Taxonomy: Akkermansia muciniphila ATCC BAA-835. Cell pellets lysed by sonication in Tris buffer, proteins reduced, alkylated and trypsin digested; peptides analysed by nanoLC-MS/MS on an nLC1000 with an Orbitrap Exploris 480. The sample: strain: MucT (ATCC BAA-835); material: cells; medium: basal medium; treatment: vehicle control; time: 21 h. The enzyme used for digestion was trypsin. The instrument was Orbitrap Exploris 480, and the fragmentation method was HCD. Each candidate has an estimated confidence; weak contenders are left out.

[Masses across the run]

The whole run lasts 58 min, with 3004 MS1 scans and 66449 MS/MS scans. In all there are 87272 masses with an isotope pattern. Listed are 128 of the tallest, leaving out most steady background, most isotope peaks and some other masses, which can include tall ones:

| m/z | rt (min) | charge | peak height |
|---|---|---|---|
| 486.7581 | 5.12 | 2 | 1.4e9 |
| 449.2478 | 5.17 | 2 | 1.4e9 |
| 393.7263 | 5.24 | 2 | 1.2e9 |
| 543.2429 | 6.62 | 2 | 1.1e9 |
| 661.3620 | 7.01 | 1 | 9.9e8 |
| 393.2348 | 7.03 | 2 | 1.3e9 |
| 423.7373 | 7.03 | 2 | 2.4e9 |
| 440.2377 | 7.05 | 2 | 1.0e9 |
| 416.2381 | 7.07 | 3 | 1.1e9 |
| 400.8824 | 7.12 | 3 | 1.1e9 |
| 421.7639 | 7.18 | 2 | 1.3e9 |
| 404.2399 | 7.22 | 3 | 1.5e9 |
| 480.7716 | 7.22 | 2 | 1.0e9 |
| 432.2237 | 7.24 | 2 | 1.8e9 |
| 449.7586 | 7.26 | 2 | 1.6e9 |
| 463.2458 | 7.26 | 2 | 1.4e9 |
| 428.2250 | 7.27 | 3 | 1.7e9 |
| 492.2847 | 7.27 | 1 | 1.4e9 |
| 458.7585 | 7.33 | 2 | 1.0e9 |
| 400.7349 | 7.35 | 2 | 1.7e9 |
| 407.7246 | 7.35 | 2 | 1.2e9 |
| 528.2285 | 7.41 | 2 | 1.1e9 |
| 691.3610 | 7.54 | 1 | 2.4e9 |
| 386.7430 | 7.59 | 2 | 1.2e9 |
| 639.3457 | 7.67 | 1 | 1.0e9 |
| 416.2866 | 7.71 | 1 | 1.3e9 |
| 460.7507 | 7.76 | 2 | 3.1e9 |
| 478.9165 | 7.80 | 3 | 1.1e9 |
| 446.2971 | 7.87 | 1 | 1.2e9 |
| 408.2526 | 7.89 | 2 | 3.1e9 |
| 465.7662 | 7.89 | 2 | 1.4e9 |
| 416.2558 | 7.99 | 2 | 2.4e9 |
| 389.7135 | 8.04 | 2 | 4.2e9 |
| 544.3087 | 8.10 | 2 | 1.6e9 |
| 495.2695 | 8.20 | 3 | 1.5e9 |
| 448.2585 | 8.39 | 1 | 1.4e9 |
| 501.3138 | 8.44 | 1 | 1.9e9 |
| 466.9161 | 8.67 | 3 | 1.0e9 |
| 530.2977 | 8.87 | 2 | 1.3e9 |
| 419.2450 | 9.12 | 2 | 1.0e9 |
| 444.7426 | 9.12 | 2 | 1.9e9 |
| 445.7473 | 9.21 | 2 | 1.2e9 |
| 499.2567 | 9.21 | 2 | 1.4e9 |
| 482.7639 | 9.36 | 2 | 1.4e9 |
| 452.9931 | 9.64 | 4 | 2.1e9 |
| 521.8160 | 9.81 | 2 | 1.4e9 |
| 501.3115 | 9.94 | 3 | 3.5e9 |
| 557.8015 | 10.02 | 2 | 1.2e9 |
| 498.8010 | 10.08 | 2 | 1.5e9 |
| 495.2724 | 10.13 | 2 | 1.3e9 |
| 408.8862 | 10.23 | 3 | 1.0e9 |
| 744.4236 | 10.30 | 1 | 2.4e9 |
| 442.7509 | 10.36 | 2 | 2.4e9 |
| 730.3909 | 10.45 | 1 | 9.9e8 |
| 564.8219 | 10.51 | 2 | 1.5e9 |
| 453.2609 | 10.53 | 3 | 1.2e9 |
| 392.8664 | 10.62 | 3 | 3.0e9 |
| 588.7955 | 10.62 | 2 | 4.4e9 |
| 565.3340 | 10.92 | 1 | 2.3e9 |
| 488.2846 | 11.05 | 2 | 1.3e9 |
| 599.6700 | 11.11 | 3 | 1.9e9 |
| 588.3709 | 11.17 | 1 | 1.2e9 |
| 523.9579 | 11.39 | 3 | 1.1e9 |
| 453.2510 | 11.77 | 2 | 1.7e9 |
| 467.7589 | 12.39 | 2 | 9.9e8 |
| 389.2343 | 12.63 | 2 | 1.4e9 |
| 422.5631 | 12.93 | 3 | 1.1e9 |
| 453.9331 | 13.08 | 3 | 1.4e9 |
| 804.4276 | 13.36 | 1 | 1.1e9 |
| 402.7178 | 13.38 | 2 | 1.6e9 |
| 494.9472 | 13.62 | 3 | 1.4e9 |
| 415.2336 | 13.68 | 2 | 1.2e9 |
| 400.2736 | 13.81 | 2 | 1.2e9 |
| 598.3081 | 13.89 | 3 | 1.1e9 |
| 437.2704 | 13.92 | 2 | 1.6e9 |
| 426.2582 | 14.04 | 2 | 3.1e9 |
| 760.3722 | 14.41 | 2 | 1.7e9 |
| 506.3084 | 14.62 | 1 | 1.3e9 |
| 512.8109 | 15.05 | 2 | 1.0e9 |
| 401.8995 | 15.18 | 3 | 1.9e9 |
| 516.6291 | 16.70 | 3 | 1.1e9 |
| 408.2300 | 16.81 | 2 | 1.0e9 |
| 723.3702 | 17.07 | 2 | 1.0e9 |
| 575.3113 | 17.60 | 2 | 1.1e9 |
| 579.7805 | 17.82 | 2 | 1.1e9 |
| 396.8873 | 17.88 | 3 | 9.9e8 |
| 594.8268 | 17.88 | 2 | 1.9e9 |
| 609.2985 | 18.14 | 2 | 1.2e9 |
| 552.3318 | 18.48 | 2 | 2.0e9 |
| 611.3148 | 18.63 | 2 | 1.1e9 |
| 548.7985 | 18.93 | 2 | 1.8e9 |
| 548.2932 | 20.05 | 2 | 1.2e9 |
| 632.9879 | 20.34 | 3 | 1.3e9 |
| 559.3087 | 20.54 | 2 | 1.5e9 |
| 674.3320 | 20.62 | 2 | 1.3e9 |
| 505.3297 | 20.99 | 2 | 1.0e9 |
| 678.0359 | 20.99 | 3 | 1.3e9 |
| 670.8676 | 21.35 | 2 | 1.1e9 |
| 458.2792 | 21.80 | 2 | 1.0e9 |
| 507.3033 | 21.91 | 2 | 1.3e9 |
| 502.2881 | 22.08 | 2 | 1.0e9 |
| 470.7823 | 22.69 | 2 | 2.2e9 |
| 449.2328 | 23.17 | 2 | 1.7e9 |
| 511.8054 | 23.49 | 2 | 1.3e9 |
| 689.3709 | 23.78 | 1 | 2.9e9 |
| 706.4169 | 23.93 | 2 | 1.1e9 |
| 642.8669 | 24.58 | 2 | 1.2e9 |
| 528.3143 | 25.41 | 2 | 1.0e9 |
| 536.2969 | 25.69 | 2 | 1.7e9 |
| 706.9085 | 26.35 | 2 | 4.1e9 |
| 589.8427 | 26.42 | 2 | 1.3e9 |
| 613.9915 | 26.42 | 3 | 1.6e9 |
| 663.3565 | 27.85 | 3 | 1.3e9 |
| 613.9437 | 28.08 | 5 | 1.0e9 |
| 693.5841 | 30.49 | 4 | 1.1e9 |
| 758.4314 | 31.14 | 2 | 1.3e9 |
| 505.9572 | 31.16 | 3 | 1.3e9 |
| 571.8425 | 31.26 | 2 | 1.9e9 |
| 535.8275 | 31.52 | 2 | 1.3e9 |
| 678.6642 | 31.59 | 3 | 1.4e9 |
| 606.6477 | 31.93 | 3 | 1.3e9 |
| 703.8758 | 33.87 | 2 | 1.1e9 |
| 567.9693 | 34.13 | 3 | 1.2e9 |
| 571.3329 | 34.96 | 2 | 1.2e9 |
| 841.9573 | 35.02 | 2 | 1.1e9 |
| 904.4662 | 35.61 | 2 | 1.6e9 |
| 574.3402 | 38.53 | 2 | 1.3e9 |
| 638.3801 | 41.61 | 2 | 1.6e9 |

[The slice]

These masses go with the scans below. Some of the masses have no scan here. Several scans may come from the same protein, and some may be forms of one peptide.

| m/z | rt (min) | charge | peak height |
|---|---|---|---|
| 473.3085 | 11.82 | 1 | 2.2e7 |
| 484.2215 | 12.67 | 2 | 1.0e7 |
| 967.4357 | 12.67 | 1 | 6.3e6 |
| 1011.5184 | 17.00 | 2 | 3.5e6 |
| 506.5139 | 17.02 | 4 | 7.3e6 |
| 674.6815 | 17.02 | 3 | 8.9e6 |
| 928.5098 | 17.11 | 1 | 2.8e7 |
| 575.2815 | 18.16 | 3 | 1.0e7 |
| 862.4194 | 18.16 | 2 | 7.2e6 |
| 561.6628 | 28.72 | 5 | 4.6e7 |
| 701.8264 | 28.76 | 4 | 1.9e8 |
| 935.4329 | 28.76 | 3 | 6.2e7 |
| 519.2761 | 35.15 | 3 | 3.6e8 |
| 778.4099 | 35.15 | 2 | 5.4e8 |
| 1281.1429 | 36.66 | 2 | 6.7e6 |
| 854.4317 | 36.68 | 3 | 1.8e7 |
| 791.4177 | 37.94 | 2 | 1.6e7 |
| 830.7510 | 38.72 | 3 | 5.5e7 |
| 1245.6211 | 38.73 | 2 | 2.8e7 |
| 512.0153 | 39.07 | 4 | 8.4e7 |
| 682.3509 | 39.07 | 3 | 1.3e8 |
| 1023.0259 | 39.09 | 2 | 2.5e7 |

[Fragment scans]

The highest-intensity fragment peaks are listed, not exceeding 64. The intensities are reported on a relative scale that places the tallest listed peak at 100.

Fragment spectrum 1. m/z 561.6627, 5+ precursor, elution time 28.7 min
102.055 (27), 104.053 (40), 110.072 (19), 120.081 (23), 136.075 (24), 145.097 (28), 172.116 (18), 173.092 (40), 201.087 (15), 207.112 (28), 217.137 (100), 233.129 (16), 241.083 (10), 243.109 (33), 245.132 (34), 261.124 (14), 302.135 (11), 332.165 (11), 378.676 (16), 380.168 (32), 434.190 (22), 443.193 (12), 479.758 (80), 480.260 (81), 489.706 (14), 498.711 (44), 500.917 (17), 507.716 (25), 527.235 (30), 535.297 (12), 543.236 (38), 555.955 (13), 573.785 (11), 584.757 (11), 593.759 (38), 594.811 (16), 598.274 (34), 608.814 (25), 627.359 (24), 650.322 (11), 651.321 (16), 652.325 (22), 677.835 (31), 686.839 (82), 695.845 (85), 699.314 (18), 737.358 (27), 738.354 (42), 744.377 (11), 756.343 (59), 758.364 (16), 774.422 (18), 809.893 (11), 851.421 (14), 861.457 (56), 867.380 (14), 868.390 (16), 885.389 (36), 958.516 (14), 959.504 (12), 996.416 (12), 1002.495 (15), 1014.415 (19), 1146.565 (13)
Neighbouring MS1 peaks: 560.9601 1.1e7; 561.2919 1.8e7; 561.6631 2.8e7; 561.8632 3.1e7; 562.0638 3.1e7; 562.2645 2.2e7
Best match: MLSFFEKHPVSSPMTAEEGTAFHHS (prob. 99%)
What each peak is: immonium E 102.055; immonium M 104.053; immonium H 110.072; immonium F 120.081; internal-TA-CO 145.097; internal-TA 173.092; internal-AE 201.087; a2 217.137; y2 243.109; b2 245.132; internal-TAE 302.135; b3 332.165; y7++ 378.676; y3 380.168; y8-H2O++ 434.190; y8++ 443.193; y9-H2O++ 498.711; y9++ 507.716; y4 527.235; y10++ 543.236; y11-H2O++ 584.757; y11++ 593.759; y5 598.274; b10++ 608.814; b11++ 652.325; b12-H2O++ 686.839; b12++ 695.845; y6 699.314; b13++ 744.377; y7 756.343; b14++ 809.893; b15-H2O++ 851.421; y8-H2O 867.380; y8 885.389; y9-H2O 996.416; b8-H2O 1002.495; y9 1014.415
Looks chimeric with: YPSFGNLAPR, 2+, precursor 561.29. Ions: b2 261.124; y6 627.359; y7 774.422; y8 861.457; y9 958.516

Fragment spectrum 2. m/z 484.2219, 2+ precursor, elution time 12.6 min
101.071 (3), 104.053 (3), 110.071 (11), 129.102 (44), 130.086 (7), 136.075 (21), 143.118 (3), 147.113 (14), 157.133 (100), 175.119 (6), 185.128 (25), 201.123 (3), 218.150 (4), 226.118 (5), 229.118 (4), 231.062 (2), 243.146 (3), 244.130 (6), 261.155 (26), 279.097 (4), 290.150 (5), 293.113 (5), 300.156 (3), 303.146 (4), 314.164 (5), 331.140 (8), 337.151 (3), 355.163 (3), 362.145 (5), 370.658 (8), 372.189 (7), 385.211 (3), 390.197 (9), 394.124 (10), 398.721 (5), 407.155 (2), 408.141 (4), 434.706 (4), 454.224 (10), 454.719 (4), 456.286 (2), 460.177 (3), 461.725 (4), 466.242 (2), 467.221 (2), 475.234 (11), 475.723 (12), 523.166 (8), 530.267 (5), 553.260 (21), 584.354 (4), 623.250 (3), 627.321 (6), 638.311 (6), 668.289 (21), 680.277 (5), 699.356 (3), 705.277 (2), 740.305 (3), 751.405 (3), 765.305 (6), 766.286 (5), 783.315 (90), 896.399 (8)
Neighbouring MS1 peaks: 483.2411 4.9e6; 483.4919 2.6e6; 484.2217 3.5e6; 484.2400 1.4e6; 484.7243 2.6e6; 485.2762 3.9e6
Best match: ALDDYENK (prob. 99%)
What each peak is: y1-H2O 129.102; y1-NH3 130.086; immonium Y 136.075; y1 147.113; a2 157.133; b2 185.128; internal-LD-CO 201.123; internal-LD 229.118; internal-DD 231.062; y2-H2O 243.146; y2-NH3 244.130; y2 261.155; internal-DY 279.097; internal-YE 293.113; b3 300.156; y3-H2O 372.189; y3 390.197; internal-DDY 394.124; internal-YEN 407.155; internal-DYE 408.141; internal-DDYE 523.166; y4 553.260; y5 668.289; y6-H2O 765.305; y6-NH3 766.286; y6 783.315; y7 896.399

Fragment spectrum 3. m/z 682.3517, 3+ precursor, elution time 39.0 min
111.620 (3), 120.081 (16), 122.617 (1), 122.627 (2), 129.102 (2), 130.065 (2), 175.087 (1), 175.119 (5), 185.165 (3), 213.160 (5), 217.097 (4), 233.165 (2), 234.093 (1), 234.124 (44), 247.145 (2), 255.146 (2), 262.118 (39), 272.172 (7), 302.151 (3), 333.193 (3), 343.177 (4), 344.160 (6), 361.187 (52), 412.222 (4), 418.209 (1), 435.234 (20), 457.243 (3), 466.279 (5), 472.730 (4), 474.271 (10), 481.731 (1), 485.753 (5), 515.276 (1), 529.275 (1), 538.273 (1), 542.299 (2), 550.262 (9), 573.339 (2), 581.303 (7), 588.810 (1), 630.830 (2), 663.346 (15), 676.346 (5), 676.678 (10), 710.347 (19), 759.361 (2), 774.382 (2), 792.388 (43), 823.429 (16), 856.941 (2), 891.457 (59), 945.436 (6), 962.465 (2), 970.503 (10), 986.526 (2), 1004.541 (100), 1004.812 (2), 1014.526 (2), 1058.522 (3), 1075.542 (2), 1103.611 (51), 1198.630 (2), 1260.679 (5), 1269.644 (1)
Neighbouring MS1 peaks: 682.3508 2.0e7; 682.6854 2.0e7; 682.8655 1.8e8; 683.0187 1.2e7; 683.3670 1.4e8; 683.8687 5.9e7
Best match: QGFSKDLADLFLEDYKR (prob. 99%)
What each peak is: immonium F 120.081; y1 175.119; y6++ 412.222; y3 466.279; b9-H2O++ 472.730; b9++ 481.731; y7++ 485.753; b10-H2O++ 529.275; b10++ 538.273; y8++ 542.299; y4 581.303; precursor-H2O+++ 676.346; precursor-NH3+++ 676.678; y5 710.347; b7-NH3 759.361; y6 823.429; y14++ 856.941; b9-NH3 945.436; b9 962.465; y7 970.503; b10-NH3 1058.522; b10 1075.542; y9 1198.630; y10 1269.644
Looks chimeric with: NFVLVELDYPR, 2+, precursor 682.87. Ions: b2 262.118; y2 272.172; b3 361.187; y3 435.234; b4 474.271; y4 550.262; b5 573.339; y5 663.346; y6 792.388; y7 891.457; y8 1004.541; y9 1103.611

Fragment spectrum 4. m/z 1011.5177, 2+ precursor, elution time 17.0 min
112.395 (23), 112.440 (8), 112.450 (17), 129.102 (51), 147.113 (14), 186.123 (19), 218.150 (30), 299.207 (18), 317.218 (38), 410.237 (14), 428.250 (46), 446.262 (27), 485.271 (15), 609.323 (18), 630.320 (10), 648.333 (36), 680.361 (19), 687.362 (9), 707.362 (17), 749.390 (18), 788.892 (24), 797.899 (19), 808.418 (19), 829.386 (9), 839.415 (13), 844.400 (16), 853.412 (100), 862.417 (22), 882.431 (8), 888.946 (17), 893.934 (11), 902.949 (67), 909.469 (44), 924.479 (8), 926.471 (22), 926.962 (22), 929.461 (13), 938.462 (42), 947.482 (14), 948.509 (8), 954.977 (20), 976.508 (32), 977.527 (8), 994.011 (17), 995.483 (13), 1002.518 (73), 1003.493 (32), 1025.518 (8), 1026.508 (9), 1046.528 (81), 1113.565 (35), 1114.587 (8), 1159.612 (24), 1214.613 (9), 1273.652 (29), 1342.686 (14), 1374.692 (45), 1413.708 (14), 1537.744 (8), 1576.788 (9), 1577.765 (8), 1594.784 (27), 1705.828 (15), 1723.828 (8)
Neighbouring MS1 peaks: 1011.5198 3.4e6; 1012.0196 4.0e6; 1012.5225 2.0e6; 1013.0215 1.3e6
Best match: LGKEGYTNIHTQAYEVAK (prob. 99%)
What each peak is: y1-H2O 129.102; y1 147.113; internal-GK 186.123; y2 218.150; b3 299.207; y3 317.218; b4-H2O 410.237; b4 428.250; y4 446.262; b5 485.271; y5 609.323; b6-H2O 630.320; b6 648.333; y6 680.361; b13++ 707.362; b7 749.390; b14++ 788.892; y14++ 797.899; y7 808.418; b15-H2O++ 844.400; b15++ 853.412; y15++ 862.417; b16-H2O++ 893.934; b16++ 902.949; y8 909.469; y16++ 926.471; b17-H2O++ 929.461; b17++ 938.462; a9 948.509; y17++ 954.977; b9 976.508; precursor-H2O++ 1002.518; y9 1046.528; b10 1113.565; y10 1159.612; b11 1214.613; y11 1273.652; b12 1342.686; y12 1374.692; b13 1413.708; b14 1576.788; y14-NH3 1577.765; y14 1594.784; b15 1705.828; y15 1723.828

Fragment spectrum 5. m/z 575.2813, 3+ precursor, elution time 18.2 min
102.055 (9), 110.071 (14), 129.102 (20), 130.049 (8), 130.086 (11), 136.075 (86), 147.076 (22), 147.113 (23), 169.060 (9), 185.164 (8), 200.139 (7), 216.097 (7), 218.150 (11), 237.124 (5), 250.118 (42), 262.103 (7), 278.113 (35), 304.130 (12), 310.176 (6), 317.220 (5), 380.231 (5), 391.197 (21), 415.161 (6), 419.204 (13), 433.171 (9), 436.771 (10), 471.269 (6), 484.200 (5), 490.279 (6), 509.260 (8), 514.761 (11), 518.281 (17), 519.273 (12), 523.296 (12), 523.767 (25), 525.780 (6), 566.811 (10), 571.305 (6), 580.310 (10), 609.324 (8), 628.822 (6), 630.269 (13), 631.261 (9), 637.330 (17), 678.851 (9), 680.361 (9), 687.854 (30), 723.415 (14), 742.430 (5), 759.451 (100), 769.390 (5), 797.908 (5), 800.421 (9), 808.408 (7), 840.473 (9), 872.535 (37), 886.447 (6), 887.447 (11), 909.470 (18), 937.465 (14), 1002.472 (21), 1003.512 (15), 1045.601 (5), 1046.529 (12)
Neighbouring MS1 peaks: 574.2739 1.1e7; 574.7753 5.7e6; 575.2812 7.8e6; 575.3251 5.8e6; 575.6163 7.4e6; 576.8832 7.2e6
Relative to scan 4, this peptide measures about 298.20 Da lighter. Shared peaks include scan 4's y1, y2, y3, y5, y6, y8 and y9.
Best match: EGYTNIHTQAYEVAK (prob. 99%)
What each peak is: a1 102.055; immonium H 110.071; y1-H2O 129.102; y1-NH3 130.086; immonium Y 136.075; y1 147.113; b2-H2O 169.060; y2-H2O 200.139; y2 218.150; y3 317.220; b4-H2O 433.171; y9-H2O++ 514.761; y9++ 523.767; y10-H2O++ 571.305; y10++ 580.310; y5 609.324; y11-NH3++ 628.822; y11++ 637.330; y12-H2O++ 678.851; y6 680.361; y12++ 687.854; y13++ 769.390; y8 909.470; y9 1046.529
Looks chimeric with: NYLPRPVYK, 2+, precursor 575.32. Ions: b2 278.113; y2 310.176; b3 391.197; y6 759.451; b7 840.473; y7 872.535

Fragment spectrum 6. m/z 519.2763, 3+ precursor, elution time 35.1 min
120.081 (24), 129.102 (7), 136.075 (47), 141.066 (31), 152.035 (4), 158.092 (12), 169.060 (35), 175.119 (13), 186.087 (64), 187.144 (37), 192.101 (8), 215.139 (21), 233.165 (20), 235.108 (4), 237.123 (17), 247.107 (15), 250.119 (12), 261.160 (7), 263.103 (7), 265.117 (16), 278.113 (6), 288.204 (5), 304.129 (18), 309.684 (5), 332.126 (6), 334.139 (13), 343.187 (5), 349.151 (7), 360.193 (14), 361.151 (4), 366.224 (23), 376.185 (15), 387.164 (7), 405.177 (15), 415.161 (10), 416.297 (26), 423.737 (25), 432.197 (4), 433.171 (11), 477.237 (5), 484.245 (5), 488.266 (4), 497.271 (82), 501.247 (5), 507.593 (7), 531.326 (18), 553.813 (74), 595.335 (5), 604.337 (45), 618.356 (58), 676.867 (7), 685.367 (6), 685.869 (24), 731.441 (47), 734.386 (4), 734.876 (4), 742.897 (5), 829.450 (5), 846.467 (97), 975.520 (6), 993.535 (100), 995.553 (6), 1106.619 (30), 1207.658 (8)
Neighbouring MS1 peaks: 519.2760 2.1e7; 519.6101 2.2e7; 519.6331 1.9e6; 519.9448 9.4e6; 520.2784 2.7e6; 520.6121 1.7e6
Best match: ANYTLFDLSDKLR (prob. 99%)
What each peak is: immonium F 120.081; immonium Y 136.075; a2 158.092; b2-NH3 169.060; y1 175.119; b2 186.087; internal-TL-CO 187.144; internal-TL 215.139; internal-LF-CO 233.165; internal-FD-CO 235.108; internal-YT-CO 237.123; internal-YT-H2O 247.107; internal-NY-CO 250.119; internal-LF 261.160; internal-FD 263.103; internal-YT 265.117; internal-NY 278.113; y2 288.204; y5++ 309.684; b3-NH3 332.126; b3 349.151; y6++ 366.224; internal-LFD 376.185; y3 416.297; y7++ 423.737; b4-NH3 433.171; internal-TLFD 477.237; y8-H2O++ 488.266; y8++ 497.271; y4 531.326; y9++ 553.813; y10-H2O++ 595.335; y10++ 604.337; y5 618.356; y11-H2O++ 676.867; y11++ 685.869; y6 731.441; y12++ 742.897; y7 846.467; y8-H2O 975.520; y8 993.535; y9 1106.619; y10 1207.658

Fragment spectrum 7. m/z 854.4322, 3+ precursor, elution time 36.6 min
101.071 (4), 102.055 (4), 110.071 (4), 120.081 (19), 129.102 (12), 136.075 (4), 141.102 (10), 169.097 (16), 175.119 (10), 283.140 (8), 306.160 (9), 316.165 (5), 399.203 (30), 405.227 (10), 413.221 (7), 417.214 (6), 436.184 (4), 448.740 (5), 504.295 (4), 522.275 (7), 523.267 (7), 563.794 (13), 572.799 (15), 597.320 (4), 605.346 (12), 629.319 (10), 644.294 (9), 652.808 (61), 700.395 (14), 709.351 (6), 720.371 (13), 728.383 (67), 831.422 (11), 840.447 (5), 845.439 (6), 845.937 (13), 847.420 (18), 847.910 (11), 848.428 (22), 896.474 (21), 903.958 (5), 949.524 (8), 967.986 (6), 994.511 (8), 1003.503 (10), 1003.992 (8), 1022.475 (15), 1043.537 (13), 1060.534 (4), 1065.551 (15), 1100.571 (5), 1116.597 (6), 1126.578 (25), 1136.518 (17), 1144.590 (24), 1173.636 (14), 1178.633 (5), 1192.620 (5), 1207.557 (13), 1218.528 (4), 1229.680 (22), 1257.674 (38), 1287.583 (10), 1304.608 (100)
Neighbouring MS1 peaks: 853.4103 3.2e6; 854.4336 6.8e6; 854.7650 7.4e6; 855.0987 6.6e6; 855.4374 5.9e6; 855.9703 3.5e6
Best match: TRGWQVPAFTLPANC[Propionamide]QDTVVMR (prob. 75%) or none of these (prob. 25%)
What each peak is: immonium Q 101.071; immonium F 120.081; internal-PA-CO 141.102; internal-PA 169.097; y1 175.119; internal-PAN 283.140; y2 306.160; internal-PAF 316.165; y3 405.227; b7++ 413.221; internal-PAFT 417.214; b8++ 448.740; y4 504.295; b9++ 522.275; b10-H2O++ 563.794; b10++ 572.799; y5 605.346; b5 629.319; y11-NH3++ 644.294; y11++ 652.808; y12++ 709.351; y6 720.371; b6 728.383; y7 848.428; b8 896.474; y8 1022.475; b9 1043.537; a10 1116.597; b10-H2O 1126.578; y9 1136.518; b10 1144.590; y10 1207.557; a11 1229.680; b11 1257.674; y11-NH3 1287.583; y11 1304.608

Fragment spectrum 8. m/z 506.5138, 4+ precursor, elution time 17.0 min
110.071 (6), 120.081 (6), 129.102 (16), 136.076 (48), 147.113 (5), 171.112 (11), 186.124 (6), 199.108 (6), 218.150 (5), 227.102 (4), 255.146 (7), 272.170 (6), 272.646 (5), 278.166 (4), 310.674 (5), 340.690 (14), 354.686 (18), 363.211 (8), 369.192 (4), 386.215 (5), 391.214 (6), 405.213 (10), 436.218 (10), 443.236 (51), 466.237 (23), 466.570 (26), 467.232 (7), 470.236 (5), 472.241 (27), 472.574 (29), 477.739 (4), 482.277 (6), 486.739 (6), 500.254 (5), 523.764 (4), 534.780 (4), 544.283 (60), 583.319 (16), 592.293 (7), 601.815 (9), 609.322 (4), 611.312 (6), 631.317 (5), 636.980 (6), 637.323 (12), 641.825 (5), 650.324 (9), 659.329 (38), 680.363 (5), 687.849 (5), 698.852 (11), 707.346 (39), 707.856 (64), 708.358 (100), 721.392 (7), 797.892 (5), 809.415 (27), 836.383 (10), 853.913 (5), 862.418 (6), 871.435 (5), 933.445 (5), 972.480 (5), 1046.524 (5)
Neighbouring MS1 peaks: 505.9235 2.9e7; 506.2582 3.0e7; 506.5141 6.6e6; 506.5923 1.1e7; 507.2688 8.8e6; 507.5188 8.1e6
Best match: LGKEGYTNIHTQAYEVAK selected as M+1 (prob. 99%)
What each peak is: immonium H 110.071; y1-H2O 129.102; immonium Y 136.076; y1 147.113; b2 171.112; y2 218.150; y6++ 340.690; internal-TNIH 466.237; y9++ 523.764; y5-NH3 592.293; y5 609.322; b6-NH3 631.317; y17+++ 636.980; y11++ 637.323; y6 680.363; y12++ 687.849; b13-NH3++ 698.852; b13++ 707.346; y14++ 797.892; y15-NH3++ 853.913; y15++ 862.418; y9 1046.524

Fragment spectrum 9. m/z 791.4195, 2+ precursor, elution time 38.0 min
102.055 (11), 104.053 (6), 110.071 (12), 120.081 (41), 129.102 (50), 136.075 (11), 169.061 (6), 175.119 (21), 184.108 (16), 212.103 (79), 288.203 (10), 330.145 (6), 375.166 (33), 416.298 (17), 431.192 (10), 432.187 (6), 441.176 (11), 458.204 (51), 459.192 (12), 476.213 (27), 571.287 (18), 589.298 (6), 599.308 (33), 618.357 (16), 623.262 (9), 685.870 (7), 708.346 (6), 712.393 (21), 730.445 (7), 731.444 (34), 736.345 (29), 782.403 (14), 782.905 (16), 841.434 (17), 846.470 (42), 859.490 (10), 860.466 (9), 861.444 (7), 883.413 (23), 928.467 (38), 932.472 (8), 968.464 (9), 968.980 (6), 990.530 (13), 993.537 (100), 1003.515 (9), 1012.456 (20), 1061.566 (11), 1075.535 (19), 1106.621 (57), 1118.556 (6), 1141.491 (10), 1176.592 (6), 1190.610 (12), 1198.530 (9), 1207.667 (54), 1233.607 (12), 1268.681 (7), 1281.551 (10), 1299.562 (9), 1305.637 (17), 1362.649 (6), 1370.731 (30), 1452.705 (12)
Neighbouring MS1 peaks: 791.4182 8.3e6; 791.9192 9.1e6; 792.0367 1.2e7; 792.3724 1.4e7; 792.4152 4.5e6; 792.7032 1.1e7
Compared with scan 6, this peptide measures about 26.02 Da heavier. Shared peaks include scan 6's y3, y5, y6, y7, y8, y9, y10 and y11++. Moved by the same mass: scan 6's b2 to 212.103, b3 to 375.166.
Best match: [Delta:H(2)C(2)]-ANYTLFDLSDKLR (prob. 85%) or none of these (prob. 15%)
What each peak is: immonium F 120.081; immonium Y 136.075; y1 175.119; a2 184.108; b2 212.103; y2 288.203; b3 375.166; y3 416.298; b4-H2O 458.204; b4-NH3 459.192; b4 476.213; b5-H2O 571.287; b5 589.298; y5 618.357; y11++ 685.870; y6 731.444; precursor-NH3++ 782.905; y7 846.470; y8 993.537; y9 1106.621; y10 1207.667; y11 1370.731

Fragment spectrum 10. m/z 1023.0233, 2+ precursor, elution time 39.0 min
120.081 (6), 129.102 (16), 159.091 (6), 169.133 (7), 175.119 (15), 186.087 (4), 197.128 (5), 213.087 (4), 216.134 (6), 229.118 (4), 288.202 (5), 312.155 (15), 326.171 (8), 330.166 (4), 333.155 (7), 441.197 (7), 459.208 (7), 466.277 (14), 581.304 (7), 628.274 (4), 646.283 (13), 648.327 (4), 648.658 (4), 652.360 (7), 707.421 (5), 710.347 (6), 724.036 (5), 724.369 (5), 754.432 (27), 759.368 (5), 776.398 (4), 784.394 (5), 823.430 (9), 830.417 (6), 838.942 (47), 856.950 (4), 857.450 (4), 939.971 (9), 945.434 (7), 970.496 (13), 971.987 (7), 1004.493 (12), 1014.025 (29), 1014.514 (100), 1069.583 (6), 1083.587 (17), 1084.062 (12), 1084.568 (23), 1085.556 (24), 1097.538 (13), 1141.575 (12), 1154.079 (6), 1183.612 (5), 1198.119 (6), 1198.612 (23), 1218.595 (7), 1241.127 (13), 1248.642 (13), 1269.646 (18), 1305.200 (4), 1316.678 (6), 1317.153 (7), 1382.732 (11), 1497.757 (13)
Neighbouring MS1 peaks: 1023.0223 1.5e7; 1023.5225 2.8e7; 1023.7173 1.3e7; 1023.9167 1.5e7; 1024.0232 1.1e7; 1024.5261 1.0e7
Same neutral mass as scan 3, at another charge and at about the same time. Recurring here: scan 3's y3, y4, y5, y6, y7, y9, y10 and y14++.
Best match: QGFSKDLADLFLEDYKR (prob. 99%)
What each peak is: immonium F 120.081; y1 175.119; b2 186.087; internal-SK 216.134; internal-DL 229.118; b3 333.155; y3 466.277; y4 581.304; b6-NH3 646.283; y5 710.347; b7-NH3 759.368; b7 776.398; y6 823.430; y14++ 856.950; y14++ 13C 857.450; b9-NH3 945.434; y7 970.496; precursor-NH3++ 1014.514; y8 1083.587; y9 1198.612; y10 1269.646; y11 1382.732; y12 1497.757

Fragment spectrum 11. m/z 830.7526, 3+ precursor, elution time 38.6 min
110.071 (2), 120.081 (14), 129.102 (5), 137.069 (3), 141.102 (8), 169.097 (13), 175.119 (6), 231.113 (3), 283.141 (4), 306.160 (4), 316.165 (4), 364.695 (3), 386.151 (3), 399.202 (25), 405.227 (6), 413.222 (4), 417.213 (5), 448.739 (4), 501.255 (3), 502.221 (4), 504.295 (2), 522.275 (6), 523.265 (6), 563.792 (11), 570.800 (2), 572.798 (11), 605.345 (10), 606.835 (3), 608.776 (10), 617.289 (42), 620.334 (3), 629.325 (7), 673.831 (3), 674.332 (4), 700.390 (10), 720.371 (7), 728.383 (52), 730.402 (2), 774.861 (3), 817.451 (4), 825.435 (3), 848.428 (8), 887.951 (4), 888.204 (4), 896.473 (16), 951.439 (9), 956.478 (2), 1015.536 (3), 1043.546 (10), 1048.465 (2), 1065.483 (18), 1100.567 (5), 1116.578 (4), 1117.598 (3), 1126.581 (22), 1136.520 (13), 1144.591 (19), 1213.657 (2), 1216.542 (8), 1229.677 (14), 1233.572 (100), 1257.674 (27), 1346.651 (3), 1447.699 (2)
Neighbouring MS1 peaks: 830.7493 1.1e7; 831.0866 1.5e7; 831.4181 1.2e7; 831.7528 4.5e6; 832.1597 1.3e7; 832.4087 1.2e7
Best match: TRGWQVPAFTLPANCQDTVVMR (prob. 99%)
What each peak is: immonium F 120.081; internal-PA-CO 141.102; internal-PA 169.097; y1 175.119; internal-PAN 283.141; y2 306.160; internal-PAF 316.165; b6++ 364.695; internal-PANC 386.151; y3 405.227; b7++ 413.222; internal-PAFT 417.213; b8++ 448.739; b4 501.255; y4 504.295; b9++ 522.275; b10-H2O++ 563.792; b10++ 572.798; y5 605.345; y11-NH3++ 608.776; y11++ 617.289; b11-H2O++ 620.334; y12++ 673.831; y12++ 13C 674.332; a6 700.390; y6 720.371; b6 728.383; b7 825.435; y7 848.428; b8 896.473; y8 951.439; b9 1043.546; y9 1065.483; b10-H2O 1126.581; y10 1136.520; b10 1144.591; y11-NH3 1216.542; a11 1229.677; y11 1233.572; b11 1257.674; y12 1346.651; y13 1447.699

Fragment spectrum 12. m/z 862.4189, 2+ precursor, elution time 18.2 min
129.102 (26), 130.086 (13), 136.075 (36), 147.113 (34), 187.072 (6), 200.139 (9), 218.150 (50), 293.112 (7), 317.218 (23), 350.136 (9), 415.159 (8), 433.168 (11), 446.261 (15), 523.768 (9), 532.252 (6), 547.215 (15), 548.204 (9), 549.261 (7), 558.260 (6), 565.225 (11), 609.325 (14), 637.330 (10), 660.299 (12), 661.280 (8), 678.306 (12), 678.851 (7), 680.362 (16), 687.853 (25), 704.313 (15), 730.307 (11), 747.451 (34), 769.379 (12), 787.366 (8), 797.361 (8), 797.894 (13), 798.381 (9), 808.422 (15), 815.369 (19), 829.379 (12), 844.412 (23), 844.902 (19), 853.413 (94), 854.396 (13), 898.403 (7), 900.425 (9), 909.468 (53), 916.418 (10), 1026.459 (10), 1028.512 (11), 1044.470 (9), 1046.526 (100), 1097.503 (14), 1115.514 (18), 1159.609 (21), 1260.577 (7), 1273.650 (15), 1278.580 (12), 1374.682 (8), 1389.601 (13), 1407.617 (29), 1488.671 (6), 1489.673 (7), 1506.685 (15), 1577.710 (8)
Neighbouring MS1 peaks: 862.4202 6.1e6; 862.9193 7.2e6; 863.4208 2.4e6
Same neutral mass as scan 5, in a different charge state and at about the same time. The peaks in common include that scan's y5, y6, y8, y9, y9++, y11++, y12++ and y13++.
Best match: EGYTNIHTQAYEVAK (prob. 99%)
What each peak is: y1-H2O 129.102; y1-NH3 130.086; immonium Y 136.075; y1 147.113; b2 187.072; y2-H2O 200.139; y2 218.150; internal-YE 293.112; y3 317.218; b3 350.136; b4-H2O 433.168; y4 446.261; y9++ 523.768; b5-H2O 547.215; b5-NH3 548.204; b10++ 558.260; b5 565.225; y5 609.325; y11++ 637.330; b6-H2O 660.299; b6-NH3 661.280; b6 678.306; y12-H2O++ 678.851; y6 680.362; y12++ 687.853; b12++ 704.313; y13++ 769.379; b7-H2O 797.361; y14++ 797.894; y7 808.422; b7 815.369; precursor-H2O++ 853.413; b8-H2O 898.403; y8 909.468; b8 916.418; b9-H2O 1026.459; y9-H2O 1028.512; b9 1044.470; y9 1046.526; b10-H2O 1097.503; b10 1115.514; y10 1159.609; y11 1273.650; b11 1278.580; b12-H2O 1389.601; b12 1407.617; b13-H2O 1488.671; b13-H2O 13C 1489.673; b13 1506.685; b14 1577.710

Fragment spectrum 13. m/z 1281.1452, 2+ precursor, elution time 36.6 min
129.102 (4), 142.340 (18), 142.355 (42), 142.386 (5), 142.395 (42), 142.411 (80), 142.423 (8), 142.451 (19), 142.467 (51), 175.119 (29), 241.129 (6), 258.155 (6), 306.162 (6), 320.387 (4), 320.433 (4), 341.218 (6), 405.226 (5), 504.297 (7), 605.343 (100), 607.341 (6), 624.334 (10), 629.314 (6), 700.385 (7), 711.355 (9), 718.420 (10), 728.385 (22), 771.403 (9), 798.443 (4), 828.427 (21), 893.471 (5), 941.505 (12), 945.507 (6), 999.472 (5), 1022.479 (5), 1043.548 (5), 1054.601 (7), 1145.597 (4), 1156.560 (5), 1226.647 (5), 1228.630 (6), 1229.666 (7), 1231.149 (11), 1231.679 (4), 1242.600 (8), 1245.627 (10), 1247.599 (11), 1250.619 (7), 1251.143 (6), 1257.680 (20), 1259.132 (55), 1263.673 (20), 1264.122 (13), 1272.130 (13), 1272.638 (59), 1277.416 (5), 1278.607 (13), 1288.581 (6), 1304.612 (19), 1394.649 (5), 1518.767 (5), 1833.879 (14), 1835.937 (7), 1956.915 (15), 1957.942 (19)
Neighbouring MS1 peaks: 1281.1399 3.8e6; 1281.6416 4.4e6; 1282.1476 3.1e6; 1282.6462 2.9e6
Relative to scan 11, this peptide measures about 71.04 Da heavier. Shared peaks include scan 11's b6, b9, b11, y1, y2, y3, y4 and y5. Shifted by that mass: scan 11's y8 to 1022.479, y11 to 1304.612, y13 to 1518.767.
Best match: TRGWQVPAFTLPANC[Propionamide]QDTVVMR (prob. 70%) or none of these (prob. 30%)
What each peak is: y1 175.119; b2-NH3 241.129; b2 258.155; y2 306.162; y3 405.226; y4 504.297; y5 605.343; b5 629.314; a6 700.385; b6-NH3 711.355; b6 728.385; y8 1022.479; b9 1043.548; b11 1257.680; precursor-H2O++ 1272.130; precursor-NH3++ 1272.638; y11 1304.612; y13 1518.767; y16 1833.879; b17 1956.915

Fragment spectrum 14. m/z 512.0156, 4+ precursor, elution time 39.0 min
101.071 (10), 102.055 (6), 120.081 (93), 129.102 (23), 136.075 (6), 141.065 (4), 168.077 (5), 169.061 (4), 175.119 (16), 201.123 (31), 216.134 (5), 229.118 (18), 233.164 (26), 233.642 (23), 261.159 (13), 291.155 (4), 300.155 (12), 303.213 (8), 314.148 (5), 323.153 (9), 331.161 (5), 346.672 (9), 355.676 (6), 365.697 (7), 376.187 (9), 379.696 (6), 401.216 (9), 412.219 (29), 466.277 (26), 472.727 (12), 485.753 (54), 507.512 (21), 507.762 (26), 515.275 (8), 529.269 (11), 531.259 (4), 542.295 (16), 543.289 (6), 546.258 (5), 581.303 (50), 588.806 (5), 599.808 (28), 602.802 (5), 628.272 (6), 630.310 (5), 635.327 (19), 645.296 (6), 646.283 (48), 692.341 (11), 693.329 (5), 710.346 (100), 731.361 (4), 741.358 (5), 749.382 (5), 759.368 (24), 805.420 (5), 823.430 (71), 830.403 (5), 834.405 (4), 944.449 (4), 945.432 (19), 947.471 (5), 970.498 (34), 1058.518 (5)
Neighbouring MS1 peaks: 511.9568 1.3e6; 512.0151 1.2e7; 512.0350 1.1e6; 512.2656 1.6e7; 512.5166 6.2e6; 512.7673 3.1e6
The same neutral mass as scan 3, at another charge and at about the same time. The peaks in common include scan 3's y3, y4, y5, y6, y6++, y7, y7++ and y8++.
Best match: QGFSKDLADLFLEDYKR (prob. 99%)
What each peak is: a1 101.071; immonium E 102.055; immonium F 120.081; immonium Y 136.075; b2-H2O 168.077; b2-NH3 169.061; y1 175.119; internal-DL-CO 201.123; internal-SK 216.134; internal-DL 229.118; internal-LF-CO 233.164; y3++ 233.642; internal-LF 261.159; y4++ 291.155; internal-DLA 300.155; y2 303.213; b6-H2O++ 323.153; internal-SKD 331.161; y5-H2O++ 346.672; y5++ 355.676; internal-DLF 376.187; b7-H2O++ 379.696; y6++ 412.219; y3 466.277; b9-H2O++ 472.727; y7++ 485.753; precursor-H2O++++ 507.512; precursor-NH3++++ 507.762; b10-H2O++ 529.269; b5-NH3 531.259; y8++ 542.295; y4 581.303; y9++ 599.808; b11-H2O++ 602.802; y10++ 635.327; b6-H2O 645.296; b6-NH3 646.283; y5-H2O 692.341; y5 710.346; y12++ 749.382; b7-NH3 759.368; y6-H2O 805.420; y6 823.430; b8-NH3 830.403; b9-H2O 944.449; b9-NH3 945.432; y7 970.498; b10-NH3 1058.518

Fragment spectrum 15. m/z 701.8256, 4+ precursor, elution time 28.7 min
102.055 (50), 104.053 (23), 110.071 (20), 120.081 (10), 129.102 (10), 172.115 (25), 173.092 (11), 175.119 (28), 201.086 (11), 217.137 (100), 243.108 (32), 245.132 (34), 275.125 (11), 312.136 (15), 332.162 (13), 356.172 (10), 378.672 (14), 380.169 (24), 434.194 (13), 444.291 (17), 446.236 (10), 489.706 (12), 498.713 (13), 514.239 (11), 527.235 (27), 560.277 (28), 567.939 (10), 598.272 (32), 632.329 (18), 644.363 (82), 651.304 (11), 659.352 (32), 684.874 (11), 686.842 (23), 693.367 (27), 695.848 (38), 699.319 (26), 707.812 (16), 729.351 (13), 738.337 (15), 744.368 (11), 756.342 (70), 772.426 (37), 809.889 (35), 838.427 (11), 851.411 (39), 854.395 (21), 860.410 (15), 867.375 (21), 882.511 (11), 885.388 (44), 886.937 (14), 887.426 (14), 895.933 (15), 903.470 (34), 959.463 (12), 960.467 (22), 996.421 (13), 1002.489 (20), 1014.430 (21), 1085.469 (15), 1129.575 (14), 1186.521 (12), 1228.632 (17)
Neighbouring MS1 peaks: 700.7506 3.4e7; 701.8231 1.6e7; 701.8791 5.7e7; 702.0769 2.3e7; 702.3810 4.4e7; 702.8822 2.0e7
Same neutral mass as scan 1, at another charge and at about the same time. Shared peaks include that scan's y3, y4, y5, y6, y7, y7++, y8 and y9.
Best match: MLSFFEKHPVSSPMTAEEGTAFHHS (prob. 99%)
What each peak is: immonium E 102.055; immonium M 104.053; immonium H 110.071; immonium F 120.081; internal-TA 173.092; internal-AE 201.086; a2 217.137; y2 243.108; b2 245.132; internal-HH 275.125; b3 332.162; internal-AFH 356.172; y7++ 378.672; y3 380.169; y8-H2O++ 434.194; y9-H2O++ 498.713; y4 527.235; y5 598.272; b12-H2O++ 686.842; b12++ 695.848; y6 699.319; y13++ 707.812; y7-H2O 738.337; b13++ 744.368; y7 756.342; b14++ 809.889; b15-H2O++ 851.411; b15++ 860.410; y8-H2O 867.375; y8 885.388; b16-H2O++ 886.937; b16-NH3++ 887.426; b16++ 895.933; b17++ 960.467; y9-H2O 996.421; b8-H2O 1002.489; y9 1014.430; y10 1085.469; y11 1186.521

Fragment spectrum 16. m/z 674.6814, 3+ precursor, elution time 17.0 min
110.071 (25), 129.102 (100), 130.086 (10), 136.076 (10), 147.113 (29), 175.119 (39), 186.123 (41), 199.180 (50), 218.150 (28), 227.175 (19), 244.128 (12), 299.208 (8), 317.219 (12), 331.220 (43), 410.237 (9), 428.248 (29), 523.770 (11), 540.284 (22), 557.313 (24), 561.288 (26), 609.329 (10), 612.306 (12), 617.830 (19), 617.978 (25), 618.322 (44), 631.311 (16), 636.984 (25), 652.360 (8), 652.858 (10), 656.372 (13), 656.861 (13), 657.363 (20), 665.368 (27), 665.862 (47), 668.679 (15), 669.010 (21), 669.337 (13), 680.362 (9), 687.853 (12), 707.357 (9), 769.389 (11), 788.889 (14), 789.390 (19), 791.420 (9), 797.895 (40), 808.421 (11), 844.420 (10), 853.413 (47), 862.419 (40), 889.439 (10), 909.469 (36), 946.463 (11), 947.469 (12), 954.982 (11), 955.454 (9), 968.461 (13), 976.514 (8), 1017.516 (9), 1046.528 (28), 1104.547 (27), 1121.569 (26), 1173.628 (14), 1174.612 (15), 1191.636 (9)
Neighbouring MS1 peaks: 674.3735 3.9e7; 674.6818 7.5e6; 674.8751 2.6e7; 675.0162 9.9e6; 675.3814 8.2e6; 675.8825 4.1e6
The same neutral mass as scan 4, in a different charge state and at about the same time. Shared peaks include scan 4's y5, y6, y7, y8, y9, y14++, y15++ and y17++.
Best match: LGKEGYTNIHTQAYEVAK (prob. 99%)
What each peak is: immonium H 110.071; y1-H2O 129.102; y1-NH3 130.086; immonium Y 136.076; y1 147.113; internal-GK 186.123; y2 218.150; b3 299.208; y3 317.219; b4-H2O 410.237; b4 428.248; y9++ 523.770; y5 609.329; y16+++ 617.978; b6-NH3 631.311; y17+++ 636.984; precursor-H2O+++ 668.679; precursor-NH3+++ 669.010; y6 680.362; y12++ 687.853; b13++ 707.357; y13++ 769.389; b14++ 788.889; y14-NH3++ 789.390; y14++ 797.895; y7 808.421; b15-H2O++ 844.420; b15++ 853.413; y15++ 862.419; y8 909.469; y17-NH3++ 946.463; y17++ 954.982; b9 976.514; y9 1046.528

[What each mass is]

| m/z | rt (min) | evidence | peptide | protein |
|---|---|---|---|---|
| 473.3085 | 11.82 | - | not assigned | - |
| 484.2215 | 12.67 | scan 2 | ALDDYENK | Glutamate decarboxylase (B2UN99) |
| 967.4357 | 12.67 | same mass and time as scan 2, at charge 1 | ALDDYENK | Glutamate decarboxylase (B2UN99) |
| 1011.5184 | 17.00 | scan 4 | LGKEGYTNIHTQAYEVAK | Glutamate decarboxylase (B2UN99) |
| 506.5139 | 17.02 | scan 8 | LGKEGYTNIHTQAYEVAK selected as M+1 | Glutamate decarboxylase (B2UN99) |
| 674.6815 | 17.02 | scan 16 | LGKEGYTNIHTQAYEVAK | Glutamate decarboxylase (B2UN99) |
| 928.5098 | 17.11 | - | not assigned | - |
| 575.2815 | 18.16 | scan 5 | EGYTNIHTQAYEVAK | Glutamate decarboxylase (B2UN99) |
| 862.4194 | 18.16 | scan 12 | EGYTNIHTQAYEVAK | Glutamate decarboxylase (B2UN99) |
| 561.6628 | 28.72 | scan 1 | MLSFFEKHPVSSPMTAEEGTAFHHS | Glutamate decarboxylase (B2UN99) |
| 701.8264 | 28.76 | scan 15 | MLSFFEKHPVSSPMTAEEGTAFHHS | Glutamate decarboxylase (B2UN99) |
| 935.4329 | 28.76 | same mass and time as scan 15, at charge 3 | MLSFFEKHPVSSPMTAEEGTAFHHS | Glutamate decarboxylase (B2UN99) |
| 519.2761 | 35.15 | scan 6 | ANYTLFDLSDKLR | Glutamate decarboxylase (B2UN99) |
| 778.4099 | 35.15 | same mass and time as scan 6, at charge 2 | ANYTLFDLSDKLR | Glutamate decarboxylase (B2UN99) |
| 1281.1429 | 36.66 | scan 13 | TRGWQVPAFTLPANC[Propionamide]QDTVVMR (uncertain) | Glutamate decarboxylase (B2UN99), if the peptide is right |
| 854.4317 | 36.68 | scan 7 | TRGWQVPAFTLPANC[Propionamide]QDTVVMR (uncertain) | Glutamate decarboxylase (B2UN99), if the peptide is right |
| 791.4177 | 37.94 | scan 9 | [Delta:H(2)C(2)]-ANYTLFDLSDKLR | Glutamate decarboxylase (B2UN99) |
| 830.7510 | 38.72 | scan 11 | TRGWQVPAFTLPANCQDTVVMR | Glutamate decarboxylase (B2UN99) |
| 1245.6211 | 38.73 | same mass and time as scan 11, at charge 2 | TRGWQVPAFTLPANCQDTVVMR | Glutamate decarboxylase (B2UN99) |
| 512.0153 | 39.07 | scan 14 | QGFSKDLADLFLEDYKR | Glutamate decarboxylase (B2UN99) |
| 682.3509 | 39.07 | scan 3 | QGFSKDLADLFLEDYKR | Glutamate decarboxylase (B2UN99) |
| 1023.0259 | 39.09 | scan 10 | QGFSKDLADLFLEDYKR | Glutamate decarboxylase (B2UN99) |

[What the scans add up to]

- Scans 1, 2, 3, 4, 5, 6, 8, 9, 10, 11, 12, 14, 15 and 16: 7 peptides of Glutamate decarboxylase (Amuc_0372, B2UN99). These scans cover residues 224-231, 332-349, 386-420 and 425-466 of its 466 residues. Scans 7 and 13 may belong here too.